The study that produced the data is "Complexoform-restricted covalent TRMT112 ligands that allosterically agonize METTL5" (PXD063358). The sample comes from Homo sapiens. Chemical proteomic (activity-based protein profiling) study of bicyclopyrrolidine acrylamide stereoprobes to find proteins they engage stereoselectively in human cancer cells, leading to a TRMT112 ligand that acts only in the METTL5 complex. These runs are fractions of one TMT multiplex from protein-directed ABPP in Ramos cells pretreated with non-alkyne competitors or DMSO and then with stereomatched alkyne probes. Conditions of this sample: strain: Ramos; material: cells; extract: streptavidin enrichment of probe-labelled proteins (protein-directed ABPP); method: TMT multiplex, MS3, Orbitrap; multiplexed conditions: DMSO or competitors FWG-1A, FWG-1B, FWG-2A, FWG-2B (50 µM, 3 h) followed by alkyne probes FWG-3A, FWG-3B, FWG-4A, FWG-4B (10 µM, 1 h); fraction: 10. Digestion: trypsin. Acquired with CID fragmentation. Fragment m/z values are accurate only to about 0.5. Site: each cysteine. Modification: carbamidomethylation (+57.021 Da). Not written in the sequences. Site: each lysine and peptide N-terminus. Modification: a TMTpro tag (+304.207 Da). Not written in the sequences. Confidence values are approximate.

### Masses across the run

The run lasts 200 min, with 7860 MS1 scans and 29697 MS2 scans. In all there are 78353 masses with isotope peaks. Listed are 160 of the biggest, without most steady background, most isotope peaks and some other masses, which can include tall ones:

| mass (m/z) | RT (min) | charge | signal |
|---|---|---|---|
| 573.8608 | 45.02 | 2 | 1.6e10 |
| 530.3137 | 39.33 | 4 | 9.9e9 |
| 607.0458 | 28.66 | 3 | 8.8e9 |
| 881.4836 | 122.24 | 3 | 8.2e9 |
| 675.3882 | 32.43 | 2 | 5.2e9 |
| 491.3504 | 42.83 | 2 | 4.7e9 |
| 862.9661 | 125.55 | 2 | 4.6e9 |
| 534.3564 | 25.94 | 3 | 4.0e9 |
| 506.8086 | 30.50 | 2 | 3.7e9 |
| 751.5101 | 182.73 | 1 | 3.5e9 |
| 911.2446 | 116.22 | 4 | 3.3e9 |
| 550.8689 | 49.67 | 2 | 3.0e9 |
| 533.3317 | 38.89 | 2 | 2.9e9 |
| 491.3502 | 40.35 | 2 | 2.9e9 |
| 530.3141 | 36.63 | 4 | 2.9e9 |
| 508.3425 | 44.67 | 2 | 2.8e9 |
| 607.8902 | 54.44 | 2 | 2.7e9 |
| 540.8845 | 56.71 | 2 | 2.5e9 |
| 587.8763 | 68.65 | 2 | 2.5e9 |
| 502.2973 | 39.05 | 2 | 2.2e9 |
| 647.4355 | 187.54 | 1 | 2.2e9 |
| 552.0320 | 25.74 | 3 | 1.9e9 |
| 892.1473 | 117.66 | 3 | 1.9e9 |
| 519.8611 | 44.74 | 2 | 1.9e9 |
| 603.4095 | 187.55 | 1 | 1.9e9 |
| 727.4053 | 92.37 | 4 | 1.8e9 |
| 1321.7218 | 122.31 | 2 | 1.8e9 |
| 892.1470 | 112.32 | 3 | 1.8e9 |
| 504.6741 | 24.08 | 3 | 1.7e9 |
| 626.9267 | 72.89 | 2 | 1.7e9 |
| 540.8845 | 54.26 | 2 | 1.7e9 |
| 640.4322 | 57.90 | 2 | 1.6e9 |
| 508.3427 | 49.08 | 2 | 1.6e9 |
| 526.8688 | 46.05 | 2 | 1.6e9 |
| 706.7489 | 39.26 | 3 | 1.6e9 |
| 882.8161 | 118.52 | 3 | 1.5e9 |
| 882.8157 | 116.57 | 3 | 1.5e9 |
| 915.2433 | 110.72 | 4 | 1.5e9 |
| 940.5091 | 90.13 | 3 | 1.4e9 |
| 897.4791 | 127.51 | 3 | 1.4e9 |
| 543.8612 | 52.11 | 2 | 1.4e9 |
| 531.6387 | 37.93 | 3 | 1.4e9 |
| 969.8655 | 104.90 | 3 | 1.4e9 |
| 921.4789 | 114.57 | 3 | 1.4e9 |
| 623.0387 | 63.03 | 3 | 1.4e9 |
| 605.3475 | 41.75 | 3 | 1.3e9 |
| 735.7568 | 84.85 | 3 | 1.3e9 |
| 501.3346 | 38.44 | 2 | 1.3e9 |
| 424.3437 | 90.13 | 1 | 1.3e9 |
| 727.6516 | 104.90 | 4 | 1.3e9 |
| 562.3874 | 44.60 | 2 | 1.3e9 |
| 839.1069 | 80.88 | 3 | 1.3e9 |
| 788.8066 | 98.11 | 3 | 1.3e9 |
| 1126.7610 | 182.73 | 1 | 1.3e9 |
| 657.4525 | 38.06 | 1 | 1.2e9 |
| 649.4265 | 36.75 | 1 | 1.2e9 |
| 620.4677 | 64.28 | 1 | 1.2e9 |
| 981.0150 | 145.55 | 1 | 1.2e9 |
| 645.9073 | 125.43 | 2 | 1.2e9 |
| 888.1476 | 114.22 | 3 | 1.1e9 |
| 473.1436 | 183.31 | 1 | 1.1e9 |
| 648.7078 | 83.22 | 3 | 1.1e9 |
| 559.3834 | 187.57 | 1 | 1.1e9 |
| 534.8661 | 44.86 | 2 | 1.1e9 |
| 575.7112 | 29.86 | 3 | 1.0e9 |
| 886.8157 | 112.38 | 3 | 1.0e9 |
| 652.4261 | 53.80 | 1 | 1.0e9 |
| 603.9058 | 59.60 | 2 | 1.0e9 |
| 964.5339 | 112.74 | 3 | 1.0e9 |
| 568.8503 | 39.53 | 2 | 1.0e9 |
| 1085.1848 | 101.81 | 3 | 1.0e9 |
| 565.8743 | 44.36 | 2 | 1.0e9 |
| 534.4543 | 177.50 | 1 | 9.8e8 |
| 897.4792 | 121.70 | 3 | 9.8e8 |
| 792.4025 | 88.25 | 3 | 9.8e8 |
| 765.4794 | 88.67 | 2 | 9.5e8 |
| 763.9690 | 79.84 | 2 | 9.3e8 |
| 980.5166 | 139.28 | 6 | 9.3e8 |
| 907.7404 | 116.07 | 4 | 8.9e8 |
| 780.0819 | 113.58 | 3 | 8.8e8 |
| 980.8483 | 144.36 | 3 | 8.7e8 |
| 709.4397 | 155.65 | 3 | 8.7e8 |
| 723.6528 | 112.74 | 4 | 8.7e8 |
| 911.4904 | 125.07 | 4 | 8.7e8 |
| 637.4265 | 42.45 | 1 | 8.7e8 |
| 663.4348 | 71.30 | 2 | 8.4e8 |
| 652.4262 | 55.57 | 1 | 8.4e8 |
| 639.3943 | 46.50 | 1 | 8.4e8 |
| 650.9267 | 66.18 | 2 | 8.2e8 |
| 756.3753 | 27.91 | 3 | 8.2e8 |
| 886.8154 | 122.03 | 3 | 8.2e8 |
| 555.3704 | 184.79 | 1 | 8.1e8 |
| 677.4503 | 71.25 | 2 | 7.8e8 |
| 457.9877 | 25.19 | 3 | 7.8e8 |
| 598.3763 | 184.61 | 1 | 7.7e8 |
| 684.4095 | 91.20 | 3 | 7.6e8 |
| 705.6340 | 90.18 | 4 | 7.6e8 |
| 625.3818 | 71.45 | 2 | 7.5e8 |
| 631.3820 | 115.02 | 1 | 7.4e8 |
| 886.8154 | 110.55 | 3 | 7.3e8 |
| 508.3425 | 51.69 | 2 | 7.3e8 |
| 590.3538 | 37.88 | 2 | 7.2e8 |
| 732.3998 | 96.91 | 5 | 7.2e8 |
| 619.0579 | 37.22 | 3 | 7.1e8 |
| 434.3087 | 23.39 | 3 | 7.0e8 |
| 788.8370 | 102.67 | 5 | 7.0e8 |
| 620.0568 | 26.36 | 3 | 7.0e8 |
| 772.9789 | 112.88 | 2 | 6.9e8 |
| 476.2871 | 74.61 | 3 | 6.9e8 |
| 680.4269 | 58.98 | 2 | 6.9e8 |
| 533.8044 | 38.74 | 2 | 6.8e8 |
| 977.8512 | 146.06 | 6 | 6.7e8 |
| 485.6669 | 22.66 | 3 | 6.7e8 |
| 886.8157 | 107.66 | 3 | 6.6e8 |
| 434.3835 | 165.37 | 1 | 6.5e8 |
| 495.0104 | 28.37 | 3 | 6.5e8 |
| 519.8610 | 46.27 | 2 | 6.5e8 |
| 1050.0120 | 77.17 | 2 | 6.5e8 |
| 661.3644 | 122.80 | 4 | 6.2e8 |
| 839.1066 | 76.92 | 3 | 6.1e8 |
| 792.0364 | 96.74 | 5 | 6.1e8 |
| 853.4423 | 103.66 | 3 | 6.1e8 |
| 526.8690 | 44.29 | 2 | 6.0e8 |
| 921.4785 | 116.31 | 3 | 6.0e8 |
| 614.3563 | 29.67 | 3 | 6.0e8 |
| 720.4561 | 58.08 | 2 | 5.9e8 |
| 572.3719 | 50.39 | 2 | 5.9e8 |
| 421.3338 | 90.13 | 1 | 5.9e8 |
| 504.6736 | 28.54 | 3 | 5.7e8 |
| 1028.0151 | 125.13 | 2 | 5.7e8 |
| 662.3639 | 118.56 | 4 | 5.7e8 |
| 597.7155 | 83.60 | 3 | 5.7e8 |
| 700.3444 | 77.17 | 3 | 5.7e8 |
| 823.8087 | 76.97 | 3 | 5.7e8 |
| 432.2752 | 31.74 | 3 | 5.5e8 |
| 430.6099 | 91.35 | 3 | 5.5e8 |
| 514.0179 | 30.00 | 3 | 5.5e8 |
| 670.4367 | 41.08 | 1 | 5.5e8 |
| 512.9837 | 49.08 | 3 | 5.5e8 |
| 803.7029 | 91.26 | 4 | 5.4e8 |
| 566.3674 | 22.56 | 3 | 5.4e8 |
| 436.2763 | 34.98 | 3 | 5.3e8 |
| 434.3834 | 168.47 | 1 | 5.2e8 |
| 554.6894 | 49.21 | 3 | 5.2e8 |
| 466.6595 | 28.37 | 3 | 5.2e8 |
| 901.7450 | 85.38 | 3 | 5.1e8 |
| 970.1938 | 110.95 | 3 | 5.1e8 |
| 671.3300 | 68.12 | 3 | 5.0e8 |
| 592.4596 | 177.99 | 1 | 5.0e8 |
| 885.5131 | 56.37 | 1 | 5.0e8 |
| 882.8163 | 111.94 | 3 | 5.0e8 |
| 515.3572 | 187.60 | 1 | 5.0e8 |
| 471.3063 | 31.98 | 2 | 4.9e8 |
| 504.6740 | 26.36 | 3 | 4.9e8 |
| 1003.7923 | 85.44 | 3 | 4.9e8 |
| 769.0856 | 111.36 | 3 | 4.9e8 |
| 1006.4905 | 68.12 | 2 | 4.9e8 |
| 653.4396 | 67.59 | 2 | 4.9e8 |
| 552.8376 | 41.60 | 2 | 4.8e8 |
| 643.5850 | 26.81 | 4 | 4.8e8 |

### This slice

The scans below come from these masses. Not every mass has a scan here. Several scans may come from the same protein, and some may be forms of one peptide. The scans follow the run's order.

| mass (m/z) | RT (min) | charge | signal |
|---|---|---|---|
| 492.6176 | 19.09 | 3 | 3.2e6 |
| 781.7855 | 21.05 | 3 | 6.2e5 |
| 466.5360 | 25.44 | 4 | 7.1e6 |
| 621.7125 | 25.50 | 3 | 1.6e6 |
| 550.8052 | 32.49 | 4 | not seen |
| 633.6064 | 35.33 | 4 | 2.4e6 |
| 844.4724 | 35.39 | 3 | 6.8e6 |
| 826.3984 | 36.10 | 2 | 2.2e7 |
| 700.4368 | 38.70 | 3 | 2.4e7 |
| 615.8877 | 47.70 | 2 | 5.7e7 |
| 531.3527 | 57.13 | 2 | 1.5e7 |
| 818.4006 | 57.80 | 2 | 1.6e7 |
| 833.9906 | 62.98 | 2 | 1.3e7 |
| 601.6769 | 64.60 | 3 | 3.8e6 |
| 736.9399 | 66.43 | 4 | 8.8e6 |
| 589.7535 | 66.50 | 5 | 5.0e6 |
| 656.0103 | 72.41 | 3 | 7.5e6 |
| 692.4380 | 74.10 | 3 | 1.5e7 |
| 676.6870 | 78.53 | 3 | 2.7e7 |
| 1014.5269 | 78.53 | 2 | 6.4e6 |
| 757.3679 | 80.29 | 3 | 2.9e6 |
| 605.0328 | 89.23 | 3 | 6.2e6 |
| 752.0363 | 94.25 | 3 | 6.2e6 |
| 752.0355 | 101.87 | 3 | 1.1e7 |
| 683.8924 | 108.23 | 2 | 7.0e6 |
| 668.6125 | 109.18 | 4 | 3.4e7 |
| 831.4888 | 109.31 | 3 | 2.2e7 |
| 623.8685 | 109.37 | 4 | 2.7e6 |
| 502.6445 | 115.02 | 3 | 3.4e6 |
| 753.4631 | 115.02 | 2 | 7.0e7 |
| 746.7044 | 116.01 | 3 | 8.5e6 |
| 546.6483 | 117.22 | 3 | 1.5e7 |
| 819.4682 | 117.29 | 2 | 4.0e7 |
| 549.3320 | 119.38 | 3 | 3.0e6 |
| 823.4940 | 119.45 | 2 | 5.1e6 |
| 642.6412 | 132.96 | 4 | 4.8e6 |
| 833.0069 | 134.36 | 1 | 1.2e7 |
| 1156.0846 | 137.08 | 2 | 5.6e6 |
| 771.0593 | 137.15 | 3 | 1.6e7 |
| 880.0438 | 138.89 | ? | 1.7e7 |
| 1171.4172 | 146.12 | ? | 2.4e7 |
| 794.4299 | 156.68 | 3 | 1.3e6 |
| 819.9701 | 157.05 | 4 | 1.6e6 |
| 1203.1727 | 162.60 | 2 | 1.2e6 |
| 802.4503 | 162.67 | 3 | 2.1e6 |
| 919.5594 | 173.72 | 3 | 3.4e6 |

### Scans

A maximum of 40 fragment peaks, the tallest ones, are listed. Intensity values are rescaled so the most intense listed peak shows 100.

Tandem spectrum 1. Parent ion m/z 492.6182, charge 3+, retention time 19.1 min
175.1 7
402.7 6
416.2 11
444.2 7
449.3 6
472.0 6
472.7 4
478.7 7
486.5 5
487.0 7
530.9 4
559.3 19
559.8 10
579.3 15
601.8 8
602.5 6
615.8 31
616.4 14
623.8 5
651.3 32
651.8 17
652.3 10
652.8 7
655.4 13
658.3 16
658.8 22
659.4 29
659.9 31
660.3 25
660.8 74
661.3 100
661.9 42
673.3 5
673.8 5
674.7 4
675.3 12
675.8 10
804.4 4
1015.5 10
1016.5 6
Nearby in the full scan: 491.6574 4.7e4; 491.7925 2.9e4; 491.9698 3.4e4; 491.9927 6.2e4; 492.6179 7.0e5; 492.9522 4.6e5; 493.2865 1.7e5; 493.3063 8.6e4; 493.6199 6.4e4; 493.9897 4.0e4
Peak assignments: 651.3 b10^2, 615.8 b9^2, 559.3 b8^2, 579.3 y5, 655.4 b4-NH3, 416.2 y4, 1015.5 y10, 175.1 y1, 1016.5 y10 M+1, 449.3 b6^2, 402.7 y7^2, 804.4 y7, 530.9 b7^2
Possible identities: {"RPGGPQYGIAR": 0.99}
Protein: Protein-tyrosine kinase 2-beta (PTK2B, Q14289)

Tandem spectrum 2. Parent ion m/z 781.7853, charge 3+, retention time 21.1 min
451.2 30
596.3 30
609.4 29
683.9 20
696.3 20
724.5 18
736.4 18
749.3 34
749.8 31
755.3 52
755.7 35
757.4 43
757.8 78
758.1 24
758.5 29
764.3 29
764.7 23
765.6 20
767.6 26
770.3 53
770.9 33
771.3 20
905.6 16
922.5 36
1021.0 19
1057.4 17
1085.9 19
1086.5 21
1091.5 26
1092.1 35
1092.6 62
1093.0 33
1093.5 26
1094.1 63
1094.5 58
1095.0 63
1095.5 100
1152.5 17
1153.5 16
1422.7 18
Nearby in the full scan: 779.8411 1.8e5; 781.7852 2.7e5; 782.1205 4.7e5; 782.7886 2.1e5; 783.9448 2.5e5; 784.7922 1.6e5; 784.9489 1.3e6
Peak assignments: 1095.5 y8, 922.5 b4, 596.3 b7^2, 451.2 y1, 609.4 y3, 696.3 y4, 1152.5 y9, 905.6 b4-NH3
Possible identities: {"GAGKPATGPTNSSSAK": 0.90}
Protein: HAUS augmin-like complex subunit 8 (HAUS8, Q9BT25)

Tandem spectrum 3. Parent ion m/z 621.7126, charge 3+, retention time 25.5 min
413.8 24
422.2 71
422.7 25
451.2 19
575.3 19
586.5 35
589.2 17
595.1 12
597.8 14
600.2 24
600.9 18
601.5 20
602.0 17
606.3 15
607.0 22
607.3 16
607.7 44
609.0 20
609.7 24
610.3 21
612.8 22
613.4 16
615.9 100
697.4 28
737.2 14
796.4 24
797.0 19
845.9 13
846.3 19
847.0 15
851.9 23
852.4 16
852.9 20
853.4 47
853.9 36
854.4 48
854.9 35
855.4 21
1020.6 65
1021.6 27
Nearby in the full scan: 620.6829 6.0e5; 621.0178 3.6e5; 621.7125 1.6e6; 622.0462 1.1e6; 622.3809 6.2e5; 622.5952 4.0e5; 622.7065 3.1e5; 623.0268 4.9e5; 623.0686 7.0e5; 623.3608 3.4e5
Peak assignments: 615.9 p-H2O^3, 422.2 b4^2 or b8^3, 1020.6 y9, 697.4 y6, 1021.6 y9 M+1, 600.2 y5, 796.4 b11^2
Possible identities: {"RRPEPIIPVTQPR": 0.90}
Protein: Symplekin (SYMPK, Q92797)

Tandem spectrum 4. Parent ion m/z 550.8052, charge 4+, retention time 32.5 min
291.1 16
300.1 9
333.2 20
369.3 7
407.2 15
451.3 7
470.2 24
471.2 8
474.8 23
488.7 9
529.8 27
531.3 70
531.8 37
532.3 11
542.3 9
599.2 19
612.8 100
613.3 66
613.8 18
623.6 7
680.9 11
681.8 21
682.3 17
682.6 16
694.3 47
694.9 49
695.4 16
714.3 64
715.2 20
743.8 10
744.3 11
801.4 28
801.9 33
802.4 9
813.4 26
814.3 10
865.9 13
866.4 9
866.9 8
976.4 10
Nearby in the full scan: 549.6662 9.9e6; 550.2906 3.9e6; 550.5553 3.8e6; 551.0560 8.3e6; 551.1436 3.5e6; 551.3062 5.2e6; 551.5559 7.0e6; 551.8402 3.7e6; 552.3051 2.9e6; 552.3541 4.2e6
Peak assignments: 612.8 b6^2, 531.3 b5^2, 714.3 y6, 694.9 b7^2, 801.9 b9^2, 813.4 y7, 470.2 y4, 474.8 b4^2, 333.2 y3, 715.2 y6 M+1, 599.2 y5, 407.2 y7^2, 865.9 b10^2, 744.3 b8^2, 814.3 y7 M+1, 976.4 y8, 488.7 y8^2 or y13^3, 300.1 y5^2, 471.2 y4 M+1, 369.3 b1^2, 623.6 b11^3
Possible identities: {"KGPGLYYVDEHGTR": 0.99}
Protein: Proteasome subunit beta type-8 (PSMB8, P28062)

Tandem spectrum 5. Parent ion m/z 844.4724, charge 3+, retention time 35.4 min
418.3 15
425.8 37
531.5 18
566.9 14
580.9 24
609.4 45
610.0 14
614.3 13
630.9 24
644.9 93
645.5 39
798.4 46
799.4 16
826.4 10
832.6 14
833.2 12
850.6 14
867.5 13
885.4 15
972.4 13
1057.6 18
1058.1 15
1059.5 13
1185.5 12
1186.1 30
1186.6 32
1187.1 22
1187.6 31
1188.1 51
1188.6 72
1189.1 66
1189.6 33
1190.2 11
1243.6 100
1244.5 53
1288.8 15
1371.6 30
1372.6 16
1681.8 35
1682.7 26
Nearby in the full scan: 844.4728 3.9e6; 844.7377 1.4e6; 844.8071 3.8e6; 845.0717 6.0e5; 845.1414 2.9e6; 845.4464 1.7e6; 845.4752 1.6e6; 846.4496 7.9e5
Peak assignments: 1243.6 y13, 644.9 b8^2, 1244.5 y13 M+1, 798.4 y8, 609.4 b7^2, 425.8 b2^2, 1681.8 y19, 1371.6 y15, 1682.7 y19 M+1, 580.9 b6^2, 531.5 b5^2, 1057.6 y20^2, 1372.6 y15 M+1, 799.4 y8 M+1, 1288.8 b8, 418.3 b1, 885.4 y9, 832.6 b2-H2O or y19-H2O^2, 850.6 b2, 614.3 y6, 972.4 y10, 1059.5 y11, 867.5 b13^2 or y9-H2O
Possible identities: {"LKPGGVGAPSSSSPSPSPSAR": 0.99}
Protein: Symplekin (SYMPK, Q92797)

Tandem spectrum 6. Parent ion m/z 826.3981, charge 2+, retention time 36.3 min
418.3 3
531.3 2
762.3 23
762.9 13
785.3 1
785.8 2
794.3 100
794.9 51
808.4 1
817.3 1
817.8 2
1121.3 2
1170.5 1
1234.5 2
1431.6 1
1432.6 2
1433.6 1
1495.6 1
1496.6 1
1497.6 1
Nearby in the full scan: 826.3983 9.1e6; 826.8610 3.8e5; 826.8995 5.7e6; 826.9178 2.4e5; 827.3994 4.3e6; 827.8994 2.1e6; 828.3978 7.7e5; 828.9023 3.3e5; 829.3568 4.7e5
Peak assignments: 418.3 b1, 531.3 b2
Possible identities: {"LLSNM(+15.99)M(+15.99)CQYR": 0.60, "other": 0.40}
Protein: Proteasome subunit beta type-8 (PSMB8, P28062), if the peptide is right

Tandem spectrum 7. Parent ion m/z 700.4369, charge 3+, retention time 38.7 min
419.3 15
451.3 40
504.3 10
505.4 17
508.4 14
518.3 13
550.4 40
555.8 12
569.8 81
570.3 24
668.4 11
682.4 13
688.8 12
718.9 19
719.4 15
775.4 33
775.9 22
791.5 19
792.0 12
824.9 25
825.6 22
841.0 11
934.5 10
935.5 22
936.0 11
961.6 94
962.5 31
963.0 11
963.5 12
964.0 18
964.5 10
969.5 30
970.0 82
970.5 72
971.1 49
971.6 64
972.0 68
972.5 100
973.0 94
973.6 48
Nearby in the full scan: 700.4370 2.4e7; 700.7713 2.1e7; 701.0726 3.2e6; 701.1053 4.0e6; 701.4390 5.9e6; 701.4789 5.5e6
Peak assignments: 961.6 y6, 569.8 b5^2, 451.3 y1, 550.4 y2, 775.4 b9^2, 962.5 y6 M+1, 824.9 b10^2, 791.5 y9^2, 718.9 b8^2, 419.3 b1, 518.3 b2, 841.0 y10^2
Possible identities: {"NVSTKPSNIVK": 0.99}
Protein: E3 ubiquitin-protein ligase RBBP6 (RBBP6, Q7Z6E9)

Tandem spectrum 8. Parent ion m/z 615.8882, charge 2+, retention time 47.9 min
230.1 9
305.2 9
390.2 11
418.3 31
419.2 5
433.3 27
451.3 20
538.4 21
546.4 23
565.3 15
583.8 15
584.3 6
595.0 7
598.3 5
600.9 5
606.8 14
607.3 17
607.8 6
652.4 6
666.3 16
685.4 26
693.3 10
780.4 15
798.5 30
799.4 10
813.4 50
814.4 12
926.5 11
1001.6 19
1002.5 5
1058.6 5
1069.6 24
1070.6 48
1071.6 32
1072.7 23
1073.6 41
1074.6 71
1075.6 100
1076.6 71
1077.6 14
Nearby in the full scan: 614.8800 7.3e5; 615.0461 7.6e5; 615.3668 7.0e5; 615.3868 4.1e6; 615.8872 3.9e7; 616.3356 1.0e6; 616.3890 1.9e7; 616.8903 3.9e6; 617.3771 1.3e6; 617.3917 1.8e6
Peak assignments: none
Possible identities: no reliable match

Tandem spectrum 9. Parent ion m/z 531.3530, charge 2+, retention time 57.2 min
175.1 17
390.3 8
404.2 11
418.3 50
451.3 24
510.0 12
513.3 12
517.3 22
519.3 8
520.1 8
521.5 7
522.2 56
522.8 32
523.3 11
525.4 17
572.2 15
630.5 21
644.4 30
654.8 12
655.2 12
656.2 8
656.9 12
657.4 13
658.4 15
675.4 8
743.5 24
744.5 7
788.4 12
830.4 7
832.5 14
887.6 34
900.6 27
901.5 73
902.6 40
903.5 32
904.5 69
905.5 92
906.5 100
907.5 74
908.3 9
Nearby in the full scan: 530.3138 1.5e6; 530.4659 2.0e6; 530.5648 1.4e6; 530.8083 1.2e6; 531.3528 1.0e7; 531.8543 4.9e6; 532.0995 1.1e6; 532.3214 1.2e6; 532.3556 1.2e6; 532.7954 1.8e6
Peak assignments: 522.2 p-H2O^2, 418.3 b1, 887.6 b6, 644.4 y6, 743.5 b4, 517.3 b2, 630.5 b3, 175.1 y1, 390.3 a1, 830.4 b5, 744.5 b4 M+1
Possible identities: {"LVILSGR": 0.75, "IVLISGR": 0.10, "other": 0.15}
These differ only by I and L, which have the same mass.
Protein: Polycystin-1 (PKD1, P98161) (or a close relative)

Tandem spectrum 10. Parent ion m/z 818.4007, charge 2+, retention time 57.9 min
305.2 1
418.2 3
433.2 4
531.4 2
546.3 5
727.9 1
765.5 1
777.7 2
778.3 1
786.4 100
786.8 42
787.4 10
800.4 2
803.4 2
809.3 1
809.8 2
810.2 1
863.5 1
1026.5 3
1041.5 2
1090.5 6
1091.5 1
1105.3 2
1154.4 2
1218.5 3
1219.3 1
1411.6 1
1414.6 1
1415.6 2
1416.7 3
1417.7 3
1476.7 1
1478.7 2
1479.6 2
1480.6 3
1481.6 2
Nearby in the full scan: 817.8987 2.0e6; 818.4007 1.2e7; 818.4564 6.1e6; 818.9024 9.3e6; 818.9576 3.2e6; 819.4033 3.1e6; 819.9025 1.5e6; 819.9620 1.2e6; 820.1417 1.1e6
Peak assignments: 418.2 b1, 1218.5 y9, 1105.3 y8, 531.4 b2, 863.5 b5
Possible identities: {"LLSNMM(+15.99)CQYR": 0.85, "LLSNM(+15.99)MCQYR": 0.05}
The fragments leave the site open.
Protein: Proteasome subunit beta type-8 (PSMB8, P28062)

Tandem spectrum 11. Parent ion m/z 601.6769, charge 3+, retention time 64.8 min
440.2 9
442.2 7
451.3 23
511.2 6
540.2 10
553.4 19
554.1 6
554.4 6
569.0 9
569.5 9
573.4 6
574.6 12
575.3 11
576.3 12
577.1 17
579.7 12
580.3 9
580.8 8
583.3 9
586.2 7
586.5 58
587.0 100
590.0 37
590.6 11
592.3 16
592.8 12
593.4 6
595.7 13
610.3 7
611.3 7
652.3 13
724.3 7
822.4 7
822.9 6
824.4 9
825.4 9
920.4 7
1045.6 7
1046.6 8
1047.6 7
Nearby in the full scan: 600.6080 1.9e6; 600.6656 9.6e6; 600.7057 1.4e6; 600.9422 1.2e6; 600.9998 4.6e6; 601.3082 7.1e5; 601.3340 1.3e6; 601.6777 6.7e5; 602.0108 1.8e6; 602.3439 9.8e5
Peak assignments: 553.4 y4, 592.3 b3-H2O, 652.3 y5, 595.7 p-H2O^3, 576.3 b8^2, 440.2 y3, 610.3 b3
Possible identities: {"AFSLNSNLVLHQR": 0.90}
Protein: Zinc finger protein with KRAB and SCAN domains 1 (ZKSCAN1, P17029)

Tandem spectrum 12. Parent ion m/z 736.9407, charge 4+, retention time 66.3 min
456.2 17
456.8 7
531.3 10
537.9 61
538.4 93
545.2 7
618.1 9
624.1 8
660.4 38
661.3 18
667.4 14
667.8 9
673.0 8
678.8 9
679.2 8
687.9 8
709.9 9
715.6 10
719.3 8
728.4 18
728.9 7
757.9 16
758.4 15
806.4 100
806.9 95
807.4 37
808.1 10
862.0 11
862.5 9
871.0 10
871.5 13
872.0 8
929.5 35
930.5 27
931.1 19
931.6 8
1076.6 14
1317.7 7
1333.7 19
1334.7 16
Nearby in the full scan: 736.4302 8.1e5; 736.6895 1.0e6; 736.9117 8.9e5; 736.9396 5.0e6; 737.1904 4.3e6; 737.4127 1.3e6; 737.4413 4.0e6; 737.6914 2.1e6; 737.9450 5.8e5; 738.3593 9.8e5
Peak assignments: 806.4 y9^2, 538.4 y9^3, 660.4 b3, 929.5 b6, 1333.7 b9, 661.3 b3 M+1, 757.9 y8^2, 1334.7 b9 M+1, 1076.6 b7, 667.4 b9^2, 862.0 y10-H2O^2, 871.0 y10^2, 531.3 b2, 709.9 y7^2, 673.0 y12^3
Possible identities: {"ILEPTAFQEPPPKPSRPK": 0.99}
Protein: Protein-tyrosine kinase 2-beta (PTK2B, Q14289)

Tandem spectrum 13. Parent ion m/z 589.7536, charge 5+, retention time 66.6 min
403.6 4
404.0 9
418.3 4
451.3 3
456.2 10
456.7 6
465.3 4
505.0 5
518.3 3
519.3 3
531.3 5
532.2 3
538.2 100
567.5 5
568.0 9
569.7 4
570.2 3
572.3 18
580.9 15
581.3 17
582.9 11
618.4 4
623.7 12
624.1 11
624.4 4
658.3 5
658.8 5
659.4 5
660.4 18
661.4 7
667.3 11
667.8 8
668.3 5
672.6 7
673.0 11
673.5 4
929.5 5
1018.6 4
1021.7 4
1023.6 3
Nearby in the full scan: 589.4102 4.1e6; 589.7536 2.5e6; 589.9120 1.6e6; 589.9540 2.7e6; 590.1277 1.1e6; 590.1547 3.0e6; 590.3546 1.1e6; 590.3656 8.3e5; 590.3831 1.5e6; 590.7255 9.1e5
Same neutral mass as scan 12, in a different charge state and at about the same time. Shared peaks include scan 12's b3, b6, b9^2, y9^3 and y12^3.
Peak assignments: 538.2 y9^3, 660.4 b3, 581.3 y10^3, 623.7 y11^3, 673.0 y12^3, 667.3 b9^2, 661.4 b3 M+1, 929.5 b6, 418.3 b1, 451.3 y1
Possible identities: {"ILEPTAFQEPPPKPSRPK": 0.99}
Protein: Protein-tyrosine kinase 2-beta (PTK2B, Q14289)

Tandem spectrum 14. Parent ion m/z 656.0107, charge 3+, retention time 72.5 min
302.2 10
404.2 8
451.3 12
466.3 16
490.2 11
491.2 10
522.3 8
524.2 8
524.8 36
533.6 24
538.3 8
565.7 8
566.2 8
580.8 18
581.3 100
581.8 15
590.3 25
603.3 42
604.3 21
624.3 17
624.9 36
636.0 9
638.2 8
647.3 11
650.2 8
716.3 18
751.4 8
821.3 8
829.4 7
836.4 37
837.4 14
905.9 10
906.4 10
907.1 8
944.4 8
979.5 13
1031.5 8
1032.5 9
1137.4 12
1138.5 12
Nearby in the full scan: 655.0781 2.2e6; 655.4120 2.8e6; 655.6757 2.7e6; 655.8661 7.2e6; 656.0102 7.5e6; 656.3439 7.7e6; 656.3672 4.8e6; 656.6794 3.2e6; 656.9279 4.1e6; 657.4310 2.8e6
Peak assignments: 603.3 y4, 836.4 b5, 604.3 y4 M+1, 716.3 y5, 466.3 y3, 837.4 b5 M+1, 1137.4 b8, 302.2 y4^2, 650.2 p-H2O^3, 751.4 b11^2, 1031.5 y8, 565.7 y9^2, 944.4 y7, 404.2 b1, 829.4 y6
Possible identities: {"VESTDVSDLLHQYR": 0.99}
Protein: Proteasome subunit beta type-8 (PSMB8, P28062)

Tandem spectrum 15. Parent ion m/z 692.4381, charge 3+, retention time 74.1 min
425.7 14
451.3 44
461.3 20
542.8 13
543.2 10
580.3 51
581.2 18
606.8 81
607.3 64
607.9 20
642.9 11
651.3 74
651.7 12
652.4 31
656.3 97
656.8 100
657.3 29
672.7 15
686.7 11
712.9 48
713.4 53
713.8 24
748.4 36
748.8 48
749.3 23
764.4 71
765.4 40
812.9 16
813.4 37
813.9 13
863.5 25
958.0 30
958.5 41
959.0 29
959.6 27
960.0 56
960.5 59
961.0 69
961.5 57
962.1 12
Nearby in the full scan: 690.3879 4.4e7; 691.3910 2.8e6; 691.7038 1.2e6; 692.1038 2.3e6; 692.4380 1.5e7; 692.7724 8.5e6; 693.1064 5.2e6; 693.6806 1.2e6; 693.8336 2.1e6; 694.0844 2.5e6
Peak assignments: 656.8 b6^2, 606.8 b5^2, 651.3 y3, 764.4 y4, 713.4 b7^2, 580.3 y2, 748.8 b8^2, 451.3 y1, 765.4 y4 M+1, 813.4 b9^2, 863.5 y5, 461.3 b3^2, 581.2 y2 M+1, 425.7 b2^2, 542.8 b4^2, 686.7 p-H2O^3
Possible identities: {"KLAYQVLAEK": 0.99}
Protein: Condensin complex subunit 3 (NCAPG, Q9BPX3)

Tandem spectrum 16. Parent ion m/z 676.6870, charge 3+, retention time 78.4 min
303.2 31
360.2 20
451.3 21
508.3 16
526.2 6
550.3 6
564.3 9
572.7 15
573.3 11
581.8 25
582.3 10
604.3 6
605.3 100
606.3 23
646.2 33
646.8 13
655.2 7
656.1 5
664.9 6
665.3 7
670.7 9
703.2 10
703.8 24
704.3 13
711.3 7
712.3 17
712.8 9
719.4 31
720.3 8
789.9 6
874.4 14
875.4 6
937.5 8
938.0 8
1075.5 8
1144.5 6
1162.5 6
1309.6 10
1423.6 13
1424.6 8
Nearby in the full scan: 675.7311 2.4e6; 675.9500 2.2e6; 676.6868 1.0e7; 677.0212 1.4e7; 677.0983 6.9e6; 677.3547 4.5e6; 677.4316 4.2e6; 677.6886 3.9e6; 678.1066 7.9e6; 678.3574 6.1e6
Peak assignments: 605.3 y3, 646.2 b8-H2O^2, 303.2 y3^2, 719.4 y4, 581.8 b7^2, 606.3 y3 M+1, 451.3 y1, 360.2 y4^2, 712.3 b9^2, 508.3 y2, 572.7 b7-H2O^2, 874.4 b4, 1423.6 b9, 703.2 b9-H2O^2, 1309.6 b8, 670.7 p-H2O^3, 564.3 b2, 720.3 y4 M+1, 1075.5 b6, 1424.6 b9 M+1, 655.2 b8^2, 711.3 b3, 1162.5 b7, 875.4 b4 M+1, 1144.5 b7-H2O
Possible identities: {"VCFYSNSFNPGK": 0.99}
Protein: Protein-tyrosine kinase 2-beta (PTK2B, Q14289)

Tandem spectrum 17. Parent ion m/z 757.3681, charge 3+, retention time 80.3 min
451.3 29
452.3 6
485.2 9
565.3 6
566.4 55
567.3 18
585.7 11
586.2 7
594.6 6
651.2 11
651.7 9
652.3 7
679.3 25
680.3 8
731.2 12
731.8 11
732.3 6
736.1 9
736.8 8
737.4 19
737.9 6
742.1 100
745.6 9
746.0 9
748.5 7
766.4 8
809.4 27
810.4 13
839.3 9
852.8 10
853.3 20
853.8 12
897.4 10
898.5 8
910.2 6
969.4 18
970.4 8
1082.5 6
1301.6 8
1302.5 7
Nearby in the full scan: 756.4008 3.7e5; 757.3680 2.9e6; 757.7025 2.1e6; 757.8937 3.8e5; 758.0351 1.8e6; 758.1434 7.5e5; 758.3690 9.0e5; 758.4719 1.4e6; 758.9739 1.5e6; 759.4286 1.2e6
Peak assignments: 566.4 y2, 451.3 y1, 809.4 y4, 679.3 b4, 969.4 y5, 567.3 y2 M+1, 810.4 y4 M+1, 731.2 b11^2, 585.7 b9-H2O^2, 651.2 b10^2, 897.4 b6, 852.8 b13^2 or y12^2, 485.2 y5^2, 680.3 b4 M+1, 766.4 b5, 970.4 y5 M+1, 1301.6 b10, 748.5 b5-H2O, 1302.5 b10 M+1, 594.6 b9^2, 452.3 y1 M+1, 1082.5 y6, 910.2 b14^2
Possible identities: {"GM(+15.99)GLSMGSM(+15.99)ICGWDK": 0.85, "GM(+15.99)GLSM(+15.99)GSMICGWDK": 0.10}
The fragments leave the site open.
Protein: Proteasome subunit beta type-8 (PSMB8, P28062)

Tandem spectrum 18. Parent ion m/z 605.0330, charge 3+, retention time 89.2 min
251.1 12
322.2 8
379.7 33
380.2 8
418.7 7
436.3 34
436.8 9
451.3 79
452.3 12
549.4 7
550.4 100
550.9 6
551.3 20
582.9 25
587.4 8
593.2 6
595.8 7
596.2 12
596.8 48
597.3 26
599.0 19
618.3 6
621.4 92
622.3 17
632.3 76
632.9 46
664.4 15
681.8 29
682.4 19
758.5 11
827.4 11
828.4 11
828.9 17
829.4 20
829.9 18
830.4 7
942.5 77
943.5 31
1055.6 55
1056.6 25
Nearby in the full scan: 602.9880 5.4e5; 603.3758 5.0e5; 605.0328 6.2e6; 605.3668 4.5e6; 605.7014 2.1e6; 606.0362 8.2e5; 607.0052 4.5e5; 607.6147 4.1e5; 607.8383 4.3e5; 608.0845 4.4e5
Peak assignments: 550.4 y2, 621.4 y3, 451.3 y1, 942.5 b5, 632.3 b8^2, 1055.6 b6, 596.8 b7^2, 436.3 y5^2, 379.7 y4^2, 943.5 b5 M+1, 681.8 b9^2, 1056.6 b6 M+1, 599.0 p-H2O^3, 622.3 y3 M+1, 664.4 b3, 452.3 y1 M+1, 758.5 y4, 827.4 b4
Possible identities: {"LFVYDLHAVK": 0.99}
Protein: Ubiquitin-associated domain-containing protein 2 (UBAC2, Q8NBM4)

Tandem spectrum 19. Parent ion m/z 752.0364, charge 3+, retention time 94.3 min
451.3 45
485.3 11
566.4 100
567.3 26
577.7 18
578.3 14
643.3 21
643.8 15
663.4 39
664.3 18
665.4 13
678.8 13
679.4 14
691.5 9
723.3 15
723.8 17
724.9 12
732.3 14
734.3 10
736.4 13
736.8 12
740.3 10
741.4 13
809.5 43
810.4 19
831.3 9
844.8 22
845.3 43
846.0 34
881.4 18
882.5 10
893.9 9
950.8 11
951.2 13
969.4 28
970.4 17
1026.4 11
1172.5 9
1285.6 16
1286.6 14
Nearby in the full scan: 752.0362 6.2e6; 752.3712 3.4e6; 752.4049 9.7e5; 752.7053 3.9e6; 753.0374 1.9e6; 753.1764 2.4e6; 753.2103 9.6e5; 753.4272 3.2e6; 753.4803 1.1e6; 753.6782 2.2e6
Compared with scan 17, the neutral mass is about 16.00 Da lighter. Recurring here: that scan's y1, y2, y4, y5 and y5^2. Shifted by that mass, divided by the ion's charge: that scan's b4 to 663.4, b10 to 1285.6, b10^2 to 643.3, b11^2 to 723.3.
Peak assignments: 566.4 y2, 451.3 y1, 845.3 b13^2, 809.5 y4, 663.4 b4, 969.4 y5, 567.3 y2 M+1, 643.3 b10^2, 810.4 y4 M+1, 664.3 b4 M+1, 577.7 b9-H2O^2, 881.4 y13^2, 970.4 y5 M+1, 1285.6 b10, 723.3 b11^2, 679.4 y9^2, 1286.6 b10 M+1, 732.3 b5-H2O, 485.3 y5^2, 1172.5 b9
Possible identities: {"GMGLSM(+15.99)GSMICGWDK": 0.65, "GMGLSMGSM(+15.99)ICGWDK": 0.35}
The fragments leave the site open.
Protein: Proteasome subunit beta type-8 (PSMB8, P28062)

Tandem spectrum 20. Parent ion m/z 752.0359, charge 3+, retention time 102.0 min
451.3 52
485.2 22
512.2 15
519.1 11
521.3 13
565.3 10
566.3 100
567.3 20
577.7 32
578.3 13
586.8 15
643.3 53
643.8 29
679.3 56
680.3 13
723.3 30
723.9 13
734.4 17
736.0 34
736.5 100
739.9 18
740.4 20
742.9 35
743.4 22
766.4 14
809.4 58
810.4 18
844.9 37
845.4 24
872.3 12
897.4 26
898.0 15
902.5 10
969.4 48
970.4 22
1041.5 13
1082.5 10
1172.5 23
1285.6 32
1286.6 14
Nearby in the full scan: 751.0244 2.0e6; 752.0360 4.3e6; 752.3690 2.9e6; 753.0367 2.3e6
Relative to scan 17, the neutral mass is about 16.00 Da lighter. Shared peaks include scan 17's b5, b6, y1, y4, y5, y5^2 and y6. Moved by the same mass, divided by the ion's charge: scan 17's b9^2 to 586.8, b10 to 1285.6, b10^2 to 643.3, b11^2 to 723.3, b14^2 to 902.5.
Peak assignments: 566.3 y2 or b3, 809.4 y4, 679.3 b4 or y9^2, 643.3 b10^2, 451.3 y1, 969.4 y5, 844.9 y12^2 or b13^2, 742.9 b12-H2O^2, 577.7 b9-H2O^2, 1285.6 b10, 723.3 b11^2, 897.4 b6, 1172.5 b9, 485.2 y5^2, 970.4 y5 M+1, 810.4 y4 M+1, 734.4 y3-H2O, 586.8 b9^2, 512.2 b8-H2O^2, 1286.6 b10 M+1, 766.4 b5, 1041.5 b8, 521.3 b8^2, 902.5 b14^2, 1082.5 y6
Possible identities: {"GM(+15.99)GLSMGSMICGWDK": 0.70, "GMGLSM(+15.99)GSMICGWDK": 0.30}
The fragments leave the site open.
Protein: Proteasome subunit beta type-8 (PSMB8, P28062)

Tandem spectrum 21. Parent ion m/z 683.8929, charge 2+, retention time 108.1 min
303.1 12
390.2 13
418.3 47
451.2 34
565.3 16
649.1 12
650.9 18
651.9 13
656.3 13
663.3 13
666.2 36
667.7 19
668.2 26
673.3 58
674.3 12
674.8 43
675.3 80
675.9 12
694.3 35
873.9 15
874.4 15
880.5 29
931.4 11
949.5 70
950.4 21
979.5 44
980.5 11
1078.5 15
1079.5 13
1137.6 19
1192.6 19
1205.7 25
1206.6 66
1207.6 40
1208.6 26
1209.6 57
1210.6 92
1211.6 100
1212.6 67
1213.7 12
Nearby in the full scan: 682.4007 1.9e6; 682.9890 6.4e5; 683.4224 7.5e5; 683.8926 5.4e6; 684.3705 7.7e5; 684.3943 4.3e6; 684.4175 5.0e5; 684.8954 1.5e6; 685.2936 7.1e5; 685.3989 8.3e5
Peak assignments: 675.3 p-H2O^2, 949.5 y7, 673.3 y5, 418.3 b1, 979.5 b5, 666.2 a3, 694.3 b3, 880.5 b4, 950.4 y7 M+1, 1192.6 b7, 565.3 b2, 1078.5 b6, 390.2 a1, 656.3 y5-NH3, 1079.5 b6 M+1, 674.3 y5 M+1, 980.5 b5 M+1, 931.4 y7-H2O
Possible identities: {"LFEWVVNR": 0.99}
Protein: Unconventional myosin-Ig (MYO1G, B0I1T2)

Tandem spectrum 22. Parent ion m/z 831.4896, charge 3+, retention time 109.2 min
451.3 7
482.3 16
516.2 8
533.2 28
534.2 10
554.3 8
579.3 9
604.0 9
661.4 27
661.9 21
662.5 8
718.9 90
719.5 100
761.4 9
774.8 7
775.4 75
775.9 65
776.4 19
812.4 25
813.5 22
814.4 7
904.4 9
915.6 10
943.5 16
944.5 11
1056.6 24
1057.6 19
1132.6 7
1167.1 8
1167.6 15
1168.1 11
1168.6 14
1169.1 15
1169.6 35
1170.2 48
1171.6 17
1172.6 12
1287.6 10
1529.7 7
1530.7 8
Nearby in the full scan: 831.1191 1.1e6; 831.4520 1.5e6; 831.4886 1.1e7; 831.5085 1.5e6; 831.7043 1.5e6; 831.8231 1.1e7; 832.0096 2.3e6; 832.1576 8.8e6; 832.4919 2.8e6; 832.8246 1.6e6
Peak assignments: 718.9 b8^2, 775.4 b9^2, 533.2 y5, 661.4 b7^2, 812.4 y8-H2O, 1056.6 y10, 1057.6 y10 M+1, 1171.6 y11, 943.5 y9, 482.3 b3^2, 1172.6 y11 M+1, 944.5 y9 M+1, 534.2 y5 M+1, 604.0 b6^2, 1530.7 y15 M+1, 516.2 y5-NH3, 554.3 b5^2, 1529.7 y15
Possible identities: {"KLIGSVDDLLPSLPSSSR": 0.90}
Protein: Protein-tyrosine kinase 2-beta (PTK2B, Q14289)

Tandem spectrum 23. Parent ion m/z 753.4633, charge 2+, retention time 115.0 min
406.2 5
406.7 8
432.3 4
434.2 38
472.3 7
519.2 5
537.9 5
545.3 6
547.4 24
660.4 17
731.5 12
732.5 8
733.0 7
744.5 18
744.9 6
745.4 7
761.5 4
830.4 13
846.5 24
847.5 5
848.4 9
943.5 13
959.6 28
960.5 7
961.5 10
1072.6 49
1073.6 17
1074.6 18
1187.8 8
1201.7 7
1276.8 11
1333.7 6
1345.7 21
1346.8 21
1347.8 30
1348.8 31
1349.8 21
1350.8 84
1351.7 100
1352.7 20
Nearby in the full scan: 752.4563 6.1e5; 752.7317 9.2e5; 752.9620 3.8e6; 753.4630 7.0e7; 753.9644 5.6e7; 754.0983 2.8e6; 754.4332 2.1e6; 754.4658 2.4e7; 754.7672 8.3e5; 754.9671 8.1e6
Peak assignments: 1072.6 y10, 434.2 b1, 959.6 y9, 547.4 b2, 846.5 y8, 744.5 p-H2O^2, 1074.6 b7, 660.4 b3, 1073.6 y10 M+1, 830.4 b5-H2O, 943.5 b6-H2O, 961.5 b6, 848.4 b5, 1187.8 b8, 960.5 y9 M+1, 545.3 y5, 847.5 y8 M+1, 406.2 a1, 519.2 a2, 761.5 b4, 432.3 y4
Possible identities: {"EIITSILLSGR": 0.99}
Protein: Protein-tyrosine kinase 2-beta (PTK2B, Q14289)

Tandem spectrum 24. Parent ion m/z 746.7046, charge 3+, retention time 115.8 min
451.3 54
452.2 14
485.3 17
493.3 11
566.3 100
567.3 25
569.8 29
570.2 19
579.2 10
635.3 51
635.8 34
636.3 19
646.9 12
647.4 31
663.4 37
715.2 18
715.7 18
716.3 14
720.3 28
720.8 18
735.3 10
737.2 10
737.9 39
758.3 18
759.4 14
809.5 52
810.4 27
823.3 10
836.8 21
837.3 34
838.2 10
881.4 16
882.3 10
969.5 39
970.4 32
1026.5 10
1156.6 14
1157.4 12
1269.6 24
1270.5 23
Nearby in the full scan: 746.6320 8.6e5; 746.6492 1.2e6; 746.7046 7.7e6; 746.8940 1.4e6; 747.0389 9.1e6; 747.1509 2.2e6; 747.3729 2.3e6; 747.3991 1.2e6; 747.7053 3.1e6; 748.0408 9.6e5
Compared with scan 17, the neutral mass is about 31.99 Da lighter. Recurring here: scan 17's y1, y2, y4, y5 and y5^2. Shifted by that mass, divided by the ion's charge: that scan's b10 to 1269.6, b10^2 to 635.3.
Peak assignments: 566.3 y2, 451.3 y1, 809.5 y4, 635.3 b10^2, 969.5 y5, 663.4 b4, 837.3 b13^2, 569.8 b9-H2O^2, 810.4 y4 M+1, 567.3 y2 M+1, 1269.6 b10, 1270.5 b10 M+1, 715.7 b11^2, 485.3 y5^2, 881.4 b6, 452.2 y1 M+1, 1156.6 b9, 1157.4 b9 M+1, 493.3 b2, 579.2 b9^2, 882.3 b6 M+1
Possible identities: {"GMGLSMGSMICGWDK": 0.99}
Protein: Proteasome subunit beta type-8 (PSMB8, P28062)

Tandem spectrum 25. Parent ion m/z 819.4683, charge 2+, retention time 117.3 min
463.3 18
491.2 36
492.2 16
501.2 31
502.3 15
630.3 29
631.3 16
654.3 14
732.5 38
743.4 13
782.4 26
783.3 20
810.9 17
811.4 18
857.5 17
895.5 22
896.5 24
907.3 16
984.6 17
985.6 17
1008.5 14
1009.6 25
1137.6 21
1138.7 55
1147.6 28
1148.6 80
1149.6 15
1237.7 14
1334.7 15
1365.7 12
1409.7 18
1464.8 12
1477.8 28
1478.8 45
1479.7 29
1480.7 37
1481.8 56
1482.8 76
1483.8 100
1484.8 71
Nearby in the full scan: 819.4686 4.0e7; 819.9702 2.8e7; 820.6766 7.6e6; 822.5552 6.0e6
Peak assignments: 491.2 b1, 501.2 y4, 630.3 y5, 1147.6 y9, 782.4 b3, 895.5 b4, 1137.6 b6, 811.4 p-NH3^2, 463.3 a1, 984.6 y8, 492.2 b1 M+1, 654.3 b2, 1008.5 b5, 743.4 y6
Possible identities: {"WYQLLEVQVR": 0.99}
Protein: Antigen peptide transporter 1 (TAP1, Q03518)

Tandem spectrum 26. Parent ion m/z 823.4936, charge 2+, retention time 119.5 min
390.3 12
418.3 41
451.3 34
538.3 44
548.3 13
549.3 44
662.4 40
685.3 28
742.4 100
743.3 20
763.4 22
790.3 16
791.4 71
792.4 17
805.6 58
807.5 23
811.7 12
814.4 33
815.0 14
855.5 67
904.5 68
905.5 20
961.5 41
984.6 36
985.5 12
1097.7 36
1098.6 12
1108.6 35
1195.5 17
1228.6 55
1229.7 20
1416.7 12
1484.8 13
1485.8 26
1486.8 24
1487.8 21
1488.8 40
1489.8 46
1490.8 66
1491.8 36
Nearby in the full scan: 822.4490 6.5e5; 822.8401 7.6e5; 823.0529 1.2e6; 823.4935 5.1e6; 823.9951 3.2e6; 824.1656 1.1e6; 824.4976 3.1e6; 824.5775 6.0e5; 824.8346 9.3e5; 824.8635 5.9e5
Peak assignments: 742.4 y4, 791.4 b4, 904.5 b5, 855.5 y5, 1228.6 y8, 538.3 y2, 549.3 b2, 961.5 b6, 418.3 b1, 662.4 b3, 984.6 y6, 1097.7 y7, 1108.6 b7, 451.3 y1, 814.4 p-H2O^2, 685.3 y3, 763.4 a4, 743.3 y4 M+1, 1229.7 y8 M+1, 905.5 b5 M+1, 792.4 b4 M+1, 1195.5 b8, 390.3 a1, 985.5 y6 M+1, 1098.6 y7 M+1
Possible identities: {"LMLELGFSK": 0.99}
Protein: Ribonucleoside-diphosphate reductase subunit M2 (RRM2, P31350)

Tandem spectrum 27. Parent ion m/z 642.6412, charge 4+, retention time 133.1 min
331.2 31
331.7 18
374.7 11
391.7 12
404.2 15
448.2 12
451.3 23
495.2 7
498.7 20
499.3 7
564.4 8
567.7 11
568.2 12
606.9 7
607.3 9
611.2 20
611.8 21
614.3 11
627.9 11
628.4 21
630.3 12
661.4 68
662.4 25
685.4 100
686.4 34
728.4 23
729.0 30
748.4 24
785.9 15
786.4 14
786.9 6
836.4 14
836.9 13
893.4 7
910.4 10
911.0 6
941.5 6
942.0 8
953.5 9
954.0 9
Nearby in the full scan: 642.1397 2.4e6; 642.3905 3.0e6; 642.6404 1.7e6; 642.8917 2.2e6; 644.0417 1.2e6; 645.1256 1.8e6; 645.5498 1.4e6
Peak assignments: 685.4 b4, 661.4 y3, 686.4 b4 M+1, 331.2 y3^2, 662.4 y3 M+1, 748.4 y4, 728.4 y10^2, 451.3 y1, 404.2 b1, 785.9 y11^2, 836.4 y12^2, 374.7 y4^2, 614.3 b3, 953.5 b15^2, 564.4 y2, 942.0 y14^2, 893.4 y13^2, 495.2 y6^2
Possible identities: {"VPLAPITDPQQLQLSPLK selected as M+1": 0.98}
Protein: Ribonucleoside-diphosphate reductase subunit M2 (RRM2, P31350)

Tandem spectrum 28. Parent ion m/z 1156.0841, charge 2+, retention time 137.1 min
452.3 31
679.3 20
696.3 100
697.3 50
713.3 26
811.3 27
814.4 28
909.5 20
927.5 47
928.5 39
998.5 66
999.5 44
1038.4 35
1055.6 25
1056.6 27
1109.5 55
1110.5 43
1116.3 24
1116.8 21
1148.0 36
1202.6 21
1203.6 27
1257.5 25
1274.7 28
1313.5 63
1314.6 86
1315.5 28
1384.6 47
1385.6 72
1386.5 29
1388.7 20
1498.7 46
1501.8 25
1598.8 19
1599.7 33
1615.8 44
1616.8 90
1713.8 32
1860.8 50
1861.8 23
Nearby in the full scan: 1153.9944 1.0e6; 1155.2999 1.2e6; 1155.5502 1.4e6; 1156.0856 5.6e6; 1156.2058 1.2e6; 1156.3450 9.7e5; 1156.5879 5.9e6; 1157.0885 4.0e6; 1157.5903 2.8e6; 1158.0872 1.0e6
Peak assignments: 696.3 y5, 998.5 b6, 1313.5 y11, 1109.5 y9, 697.3 y5 M+1, 927.5 b5, 1384.6 y12, 1615.8 b12, 999.5 b6 M+1, 1110.5 y9 M+1, 1148.0 p-NH3^2, 1038.4 y8, 452.3 b1, 814.4 b4, 811.3 y6, 713.3 b3, 1055.6 b7, 1202.6 b8, 909.5 b5-H2O, 679.3 y5-NH3, 1598.8 y14
Possible identities: {"FFNTLAGFANIDQETYR": 0.99}
Protein: Protein-tyrosine kinase 2-beta (PTK2B, Q14289)

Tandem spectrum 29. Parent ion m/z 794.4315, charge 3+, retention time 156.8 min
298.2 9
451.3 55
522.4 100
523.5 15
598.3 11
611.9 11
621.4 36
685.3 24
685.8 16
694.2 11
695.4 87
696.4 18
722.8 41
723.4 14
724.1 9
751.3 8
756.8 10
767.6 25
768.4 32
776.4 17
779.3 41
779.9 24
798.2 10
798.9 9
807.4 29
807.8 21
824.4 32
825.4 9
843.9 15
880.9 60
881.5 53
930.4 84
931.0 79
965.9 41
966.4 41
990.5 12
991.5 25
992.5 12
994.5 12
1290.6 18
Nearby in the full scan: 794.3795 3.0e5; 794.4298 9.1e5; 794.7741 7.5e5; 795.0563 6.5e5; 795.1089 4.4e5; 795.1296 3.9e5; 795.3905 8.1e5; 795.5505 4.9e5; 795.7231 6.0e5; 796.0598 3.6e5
Peak assignments: 695.4 y3, 451.3 y1, 965.9 b14^2, 722.8 b10^2, 779.3 b11^2, 824.4 y4, 685.3 b9-H2O^2, 696.4 y3 M+1, 843.9 b12^2, 994.5 y6, 598.3 y2, 694.2 b9^2, 611.9 b8-H2O^2, 825.4 y4 M+1, 751.3 b4
Possible identities: {"AIFDQLM(+15.99)TFGIEPFK": 0.90}
Protein: Condensin complex subunit 3 (NCAPG, Q9BPX3)

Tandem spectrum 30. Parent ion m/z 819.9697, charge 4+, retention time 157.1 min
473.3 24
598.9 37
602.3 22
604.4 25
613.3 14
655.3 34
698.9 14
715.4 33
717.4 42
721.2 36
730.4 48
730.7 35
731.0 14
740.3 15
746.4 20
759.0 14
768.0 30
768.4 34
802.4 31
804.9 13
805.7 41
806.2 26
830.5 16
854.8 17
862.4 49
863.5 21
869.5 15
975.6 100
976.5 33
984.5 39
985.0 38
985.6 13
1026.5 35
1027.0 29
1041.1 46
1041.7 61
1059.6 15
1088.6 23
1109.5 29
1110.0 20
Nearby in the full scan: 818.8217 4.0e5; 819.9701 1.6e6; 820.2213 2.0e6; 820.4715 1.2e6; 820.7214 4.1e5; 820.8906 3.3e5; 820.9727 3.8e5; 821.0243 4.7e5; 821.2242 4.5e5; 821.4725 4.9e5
Peak assignments: 975.6 y9, 862.4 y8, 730.4 b17^3, 1041.1 y19^2, 717.4 b4, 984.5 y18^2, 598.9 b8^2, 1026.5 b16^2, 655.3 b9^2, 768.4 b18^3, 715.4 y7, 976.5 y9 M+1, 1109.5 y20^2, 604.4 b3, 473.3 y5, 1088.6 y10, 602.3 y6, 863.5 y8 M+1, 830.5 b5, 1059.6 b7, 869.5 b13^2, 740.3 y20^3, 698.9 b10^2, 613.3 y11^2, 804.9 b12^2
Possible identities: {"SVLLITQHLSLVEQADHILFLEGGAIR": 0.99}
Protein: Antigen peptide transporter 1 (TAP1, Q03518)

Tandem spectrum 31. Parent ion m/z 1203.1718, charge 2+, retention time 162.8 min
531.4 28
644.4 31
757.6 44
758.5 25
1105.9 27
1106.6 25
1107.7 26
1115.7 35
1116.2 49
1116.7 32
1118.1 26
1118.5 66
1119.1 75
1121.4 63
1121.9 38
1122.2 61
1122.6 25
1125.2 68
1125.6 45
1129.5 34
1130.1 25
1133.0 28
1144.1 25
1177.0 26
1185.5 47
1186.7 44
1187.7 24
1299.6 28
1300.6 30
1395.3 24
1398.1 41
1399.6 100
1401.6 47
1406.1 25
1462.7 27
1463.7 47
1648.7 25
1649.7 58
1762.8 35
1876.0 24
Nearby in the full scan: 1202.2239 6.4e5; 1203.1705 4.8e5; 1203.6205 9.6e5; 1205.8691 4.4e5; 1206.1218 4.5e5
Peak assignments: 1185.5 y10, 1186.7 y10 M+1, 757.6 b4, 644.4 b3, 1300.6 b8-NH3, 531.4 b2, 1299.6 y11, 1462.7 y12, 1106.6 b6, 1648.7 y13, 758.5 b4 M+1
Possible identities: {"LILLWYNPVTEEDVQLR": 0.90}
Protein: Condensin complex subunit 3 (NCAPG, Q9BPX3)

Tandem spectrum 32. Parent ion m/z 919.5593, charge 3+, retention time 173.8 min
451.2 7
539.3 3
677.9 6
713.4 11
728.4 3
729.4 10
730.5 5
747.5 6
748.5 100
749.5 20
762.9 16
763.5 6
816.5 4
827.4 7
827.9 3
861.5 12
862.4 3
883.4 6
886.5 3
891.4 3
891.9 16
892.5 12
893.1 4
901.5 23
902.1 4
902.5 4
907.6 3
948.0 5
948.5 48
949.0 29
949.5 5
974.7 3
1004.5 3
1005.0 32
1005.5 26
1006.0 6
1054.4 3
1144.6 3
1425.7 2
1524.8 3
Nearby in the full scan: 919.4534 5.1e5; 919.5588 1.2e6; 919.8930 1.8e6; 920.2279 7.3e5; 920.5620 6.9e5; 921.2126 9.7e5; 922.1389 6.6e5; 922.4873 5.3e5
Peak assignments: 748.5 y4, 948.5 b15^2, 1005.0 b16^2, 749.5 y4 M+1, 762.9 b12^2, 891.9 b14^2, 861.5 y5, 713.4 b11^2, 729.4 b4, 451.2 y1, 827.4 b13^2, 677.9 b10^2, 816.5 b5, 974.7 y6, 1144.6 b19-H2O^2, 1524.8 b12, 862.4 y5 M+1, 728.4 y11-H2O^2, 1425.7 b11
Possible identities: {"VLLVSPELQAAVEEILPSLK": 0.90}
Protein: Long-chain fatty acid transport protein 2 (SLC27A2, O14975)

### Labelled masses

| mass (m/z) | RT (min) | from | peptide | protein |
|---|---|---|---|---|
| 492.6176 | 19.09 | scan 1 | RPGGPQYGIAR | PTK2B |
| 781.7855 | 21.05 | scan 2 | GAGKPATGPTNSSSAK | HAUS8 |
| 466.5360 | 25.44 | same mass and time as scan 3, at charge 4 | RRPEPIIPVTQPR | SYMPK |
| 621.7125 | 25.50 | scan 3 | RRPEPIIPVTQPR | SYMPK |
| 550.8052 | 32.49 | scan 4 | KGPGLYYVDEHGTR | PSMB8 |
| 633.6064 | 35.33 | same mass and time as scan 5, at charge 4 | LKPGGVGAPSSSSPSPSPSAR | SYMPK |
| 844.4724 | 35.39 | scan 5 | LKPGGVGAPSSSSPSPSPSAR | SYMPK |
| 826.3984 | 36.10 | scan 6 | LLSNM(+15.99)M(+15.99)CQYR (uncertain) | PSMB8, if the peptide is right |
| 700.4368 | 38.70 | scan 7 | NVSTKPSNIVK | RBBP6 |
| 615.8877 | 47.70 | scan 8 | unassigned | - |
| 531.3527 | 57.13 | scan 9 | LVILSGR (I or L uncertain) | PKD1 (or a close relative) |
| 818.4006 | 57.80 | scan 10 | LLSNMM(+15.99)CQYR (site uncertain) | PSMB8 |
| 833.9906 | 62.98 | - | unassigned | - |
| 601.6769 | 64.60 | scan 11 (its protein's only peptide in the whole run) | AFSLNSNLVLHQR | ZKSCAN1 (rests on one peptide) |
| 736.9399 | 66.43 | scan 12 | ILEPTAFQEPPPKPSRPK | PTK2B |
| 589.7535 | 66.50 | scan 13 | ILEPTAFQEPPPKPSRPK | PTK2B |
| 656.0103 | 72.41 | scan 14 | VESTDVSDLLHQYR | PSMB8 |
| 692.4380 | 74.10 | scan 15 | KLAYQVLAEK | NCAPG |
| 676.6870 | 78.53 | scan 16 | VCFYSNSFNPGK | PTK2B |
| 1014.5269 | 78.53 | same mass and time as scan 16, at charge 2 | VCFYSNSFNPGK | PTK2B |
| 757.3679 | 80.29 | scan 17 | GM(+15.99)GLSMGSM(+15.99)ICGWDK (site uncertain) | PSMB8 |
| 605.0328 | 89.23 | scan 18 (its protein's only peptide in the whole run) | LFVYDLHAVK | UBAC2 (rests on one peptide) |
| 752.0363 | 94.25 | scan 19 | GMGLSM(+15.99)GSMICGWDK (site uncertain) | PSMB8 |
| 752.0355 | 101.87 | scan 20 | GM(+15.99)GLSMGSMICGWDK (site uncertain) | PSMB8 |
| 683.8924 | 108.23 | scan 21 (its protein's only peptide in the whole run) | LFEWVVNR | MYO1G (rests on one peptide) |
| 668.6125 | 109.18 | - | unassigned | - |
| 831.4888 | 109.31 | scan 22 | KLIGSVDDLLPSLPSSSR | PTK2B |
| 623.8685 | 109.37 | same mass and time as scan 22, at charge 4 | KLIGSVDDLLPSLPSSSR | PTK2B |
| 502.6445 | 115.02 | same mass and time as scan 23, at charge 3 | EIITSILLSGR | PTK2B |
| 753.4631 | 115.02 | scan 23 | EIITSILLSGR | PTK2B |
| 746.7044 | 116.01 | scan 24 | GMGLSMGSMICGWDK | PSMB8 |
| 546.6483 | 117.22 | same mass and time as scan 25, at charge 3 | WYQLLEVQVR | TAP1 |
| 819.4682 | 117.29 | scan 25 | WYQLLEVQVR | TAP1 |
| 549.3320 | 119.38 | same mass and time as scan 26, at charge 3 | LMLELGFSK | RRM2 |
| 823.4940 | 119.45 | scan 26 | LMLELGFSK | RRM2 |
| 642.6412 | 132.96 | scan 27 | VPLAPITDPQQLQLSPLK selected as M+1 | RRM2 |
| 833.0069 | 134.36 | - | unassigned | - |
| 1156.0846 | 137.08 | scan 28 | FFNTLAGFANIDQETYR | PTK2B |
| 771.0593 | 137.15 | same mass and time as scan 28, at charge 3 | FFNTLAGFANIDQETYR | PTK2B |
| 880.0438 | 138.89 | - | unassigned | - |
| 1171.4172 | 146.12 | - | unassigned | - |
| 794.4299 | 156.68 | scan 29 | AIFDQLM(+15.99)TFGIEPFK | NCAPG |
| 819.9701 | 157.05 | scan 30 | SVLLITQHLSLVEQADHILFLEGGAIR | TAP1 |
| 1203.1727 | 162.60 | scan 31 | LILLWYNPVTEEDVQLR | NCAPG |
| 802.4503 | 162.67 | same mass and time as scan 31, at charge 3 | LILLWYNPVTEEDVQLR | NCAPG |
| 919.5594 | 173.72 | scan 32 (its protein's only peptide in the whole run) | VLLVSPELQAAVEEILPSLK | SLC27A2 (rests on one peptide) |

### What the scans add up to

- Scans 1, 12, 13, 16, 22, 23 and 28: 6 peptides of Protein-tyrosine kinase 2-beta (PTK2B, Q14289). These scans cover residues 43-54, 69-79, 250-266, 412-422, 704-721 and 919-936 of its 1009 residues.
- Scans 3 and 5: 2 peptides of Symplekin (SYMPK, Q92797). These scans cover residues 521-533 and 1159-1179 of its 1274 residues.
- Scans 4, 10, 14, 17, 19, 20 and 24: 4 peptides of Proteasome subunit beta type-8 (PSMB8, P28062). These scans cover residues 154-192 and 259-272 of its 276 residues. Scan 6 may belong here too.
- Scans 15, 29 and 31: 3 peptides of Condensin complex subunit 3 (NCAPG, Q9BPX3). These scans cover residues 226-235, 644-658 and 733-749 of its 1015 residues.
- Scans 25 and 30: 2 peptides of Antigen peptide transporter 1 (TAP1, Q03518). These scans cover residues 348-357 and 695-721 of its 748 residues.
- Scans 26 and 27: 2 peptides of Ribonucleoside-diphosphate reductase subunit M2 (RRM2, P31350). These scans cover residues 6-23 and 331-339 of its 389 residues.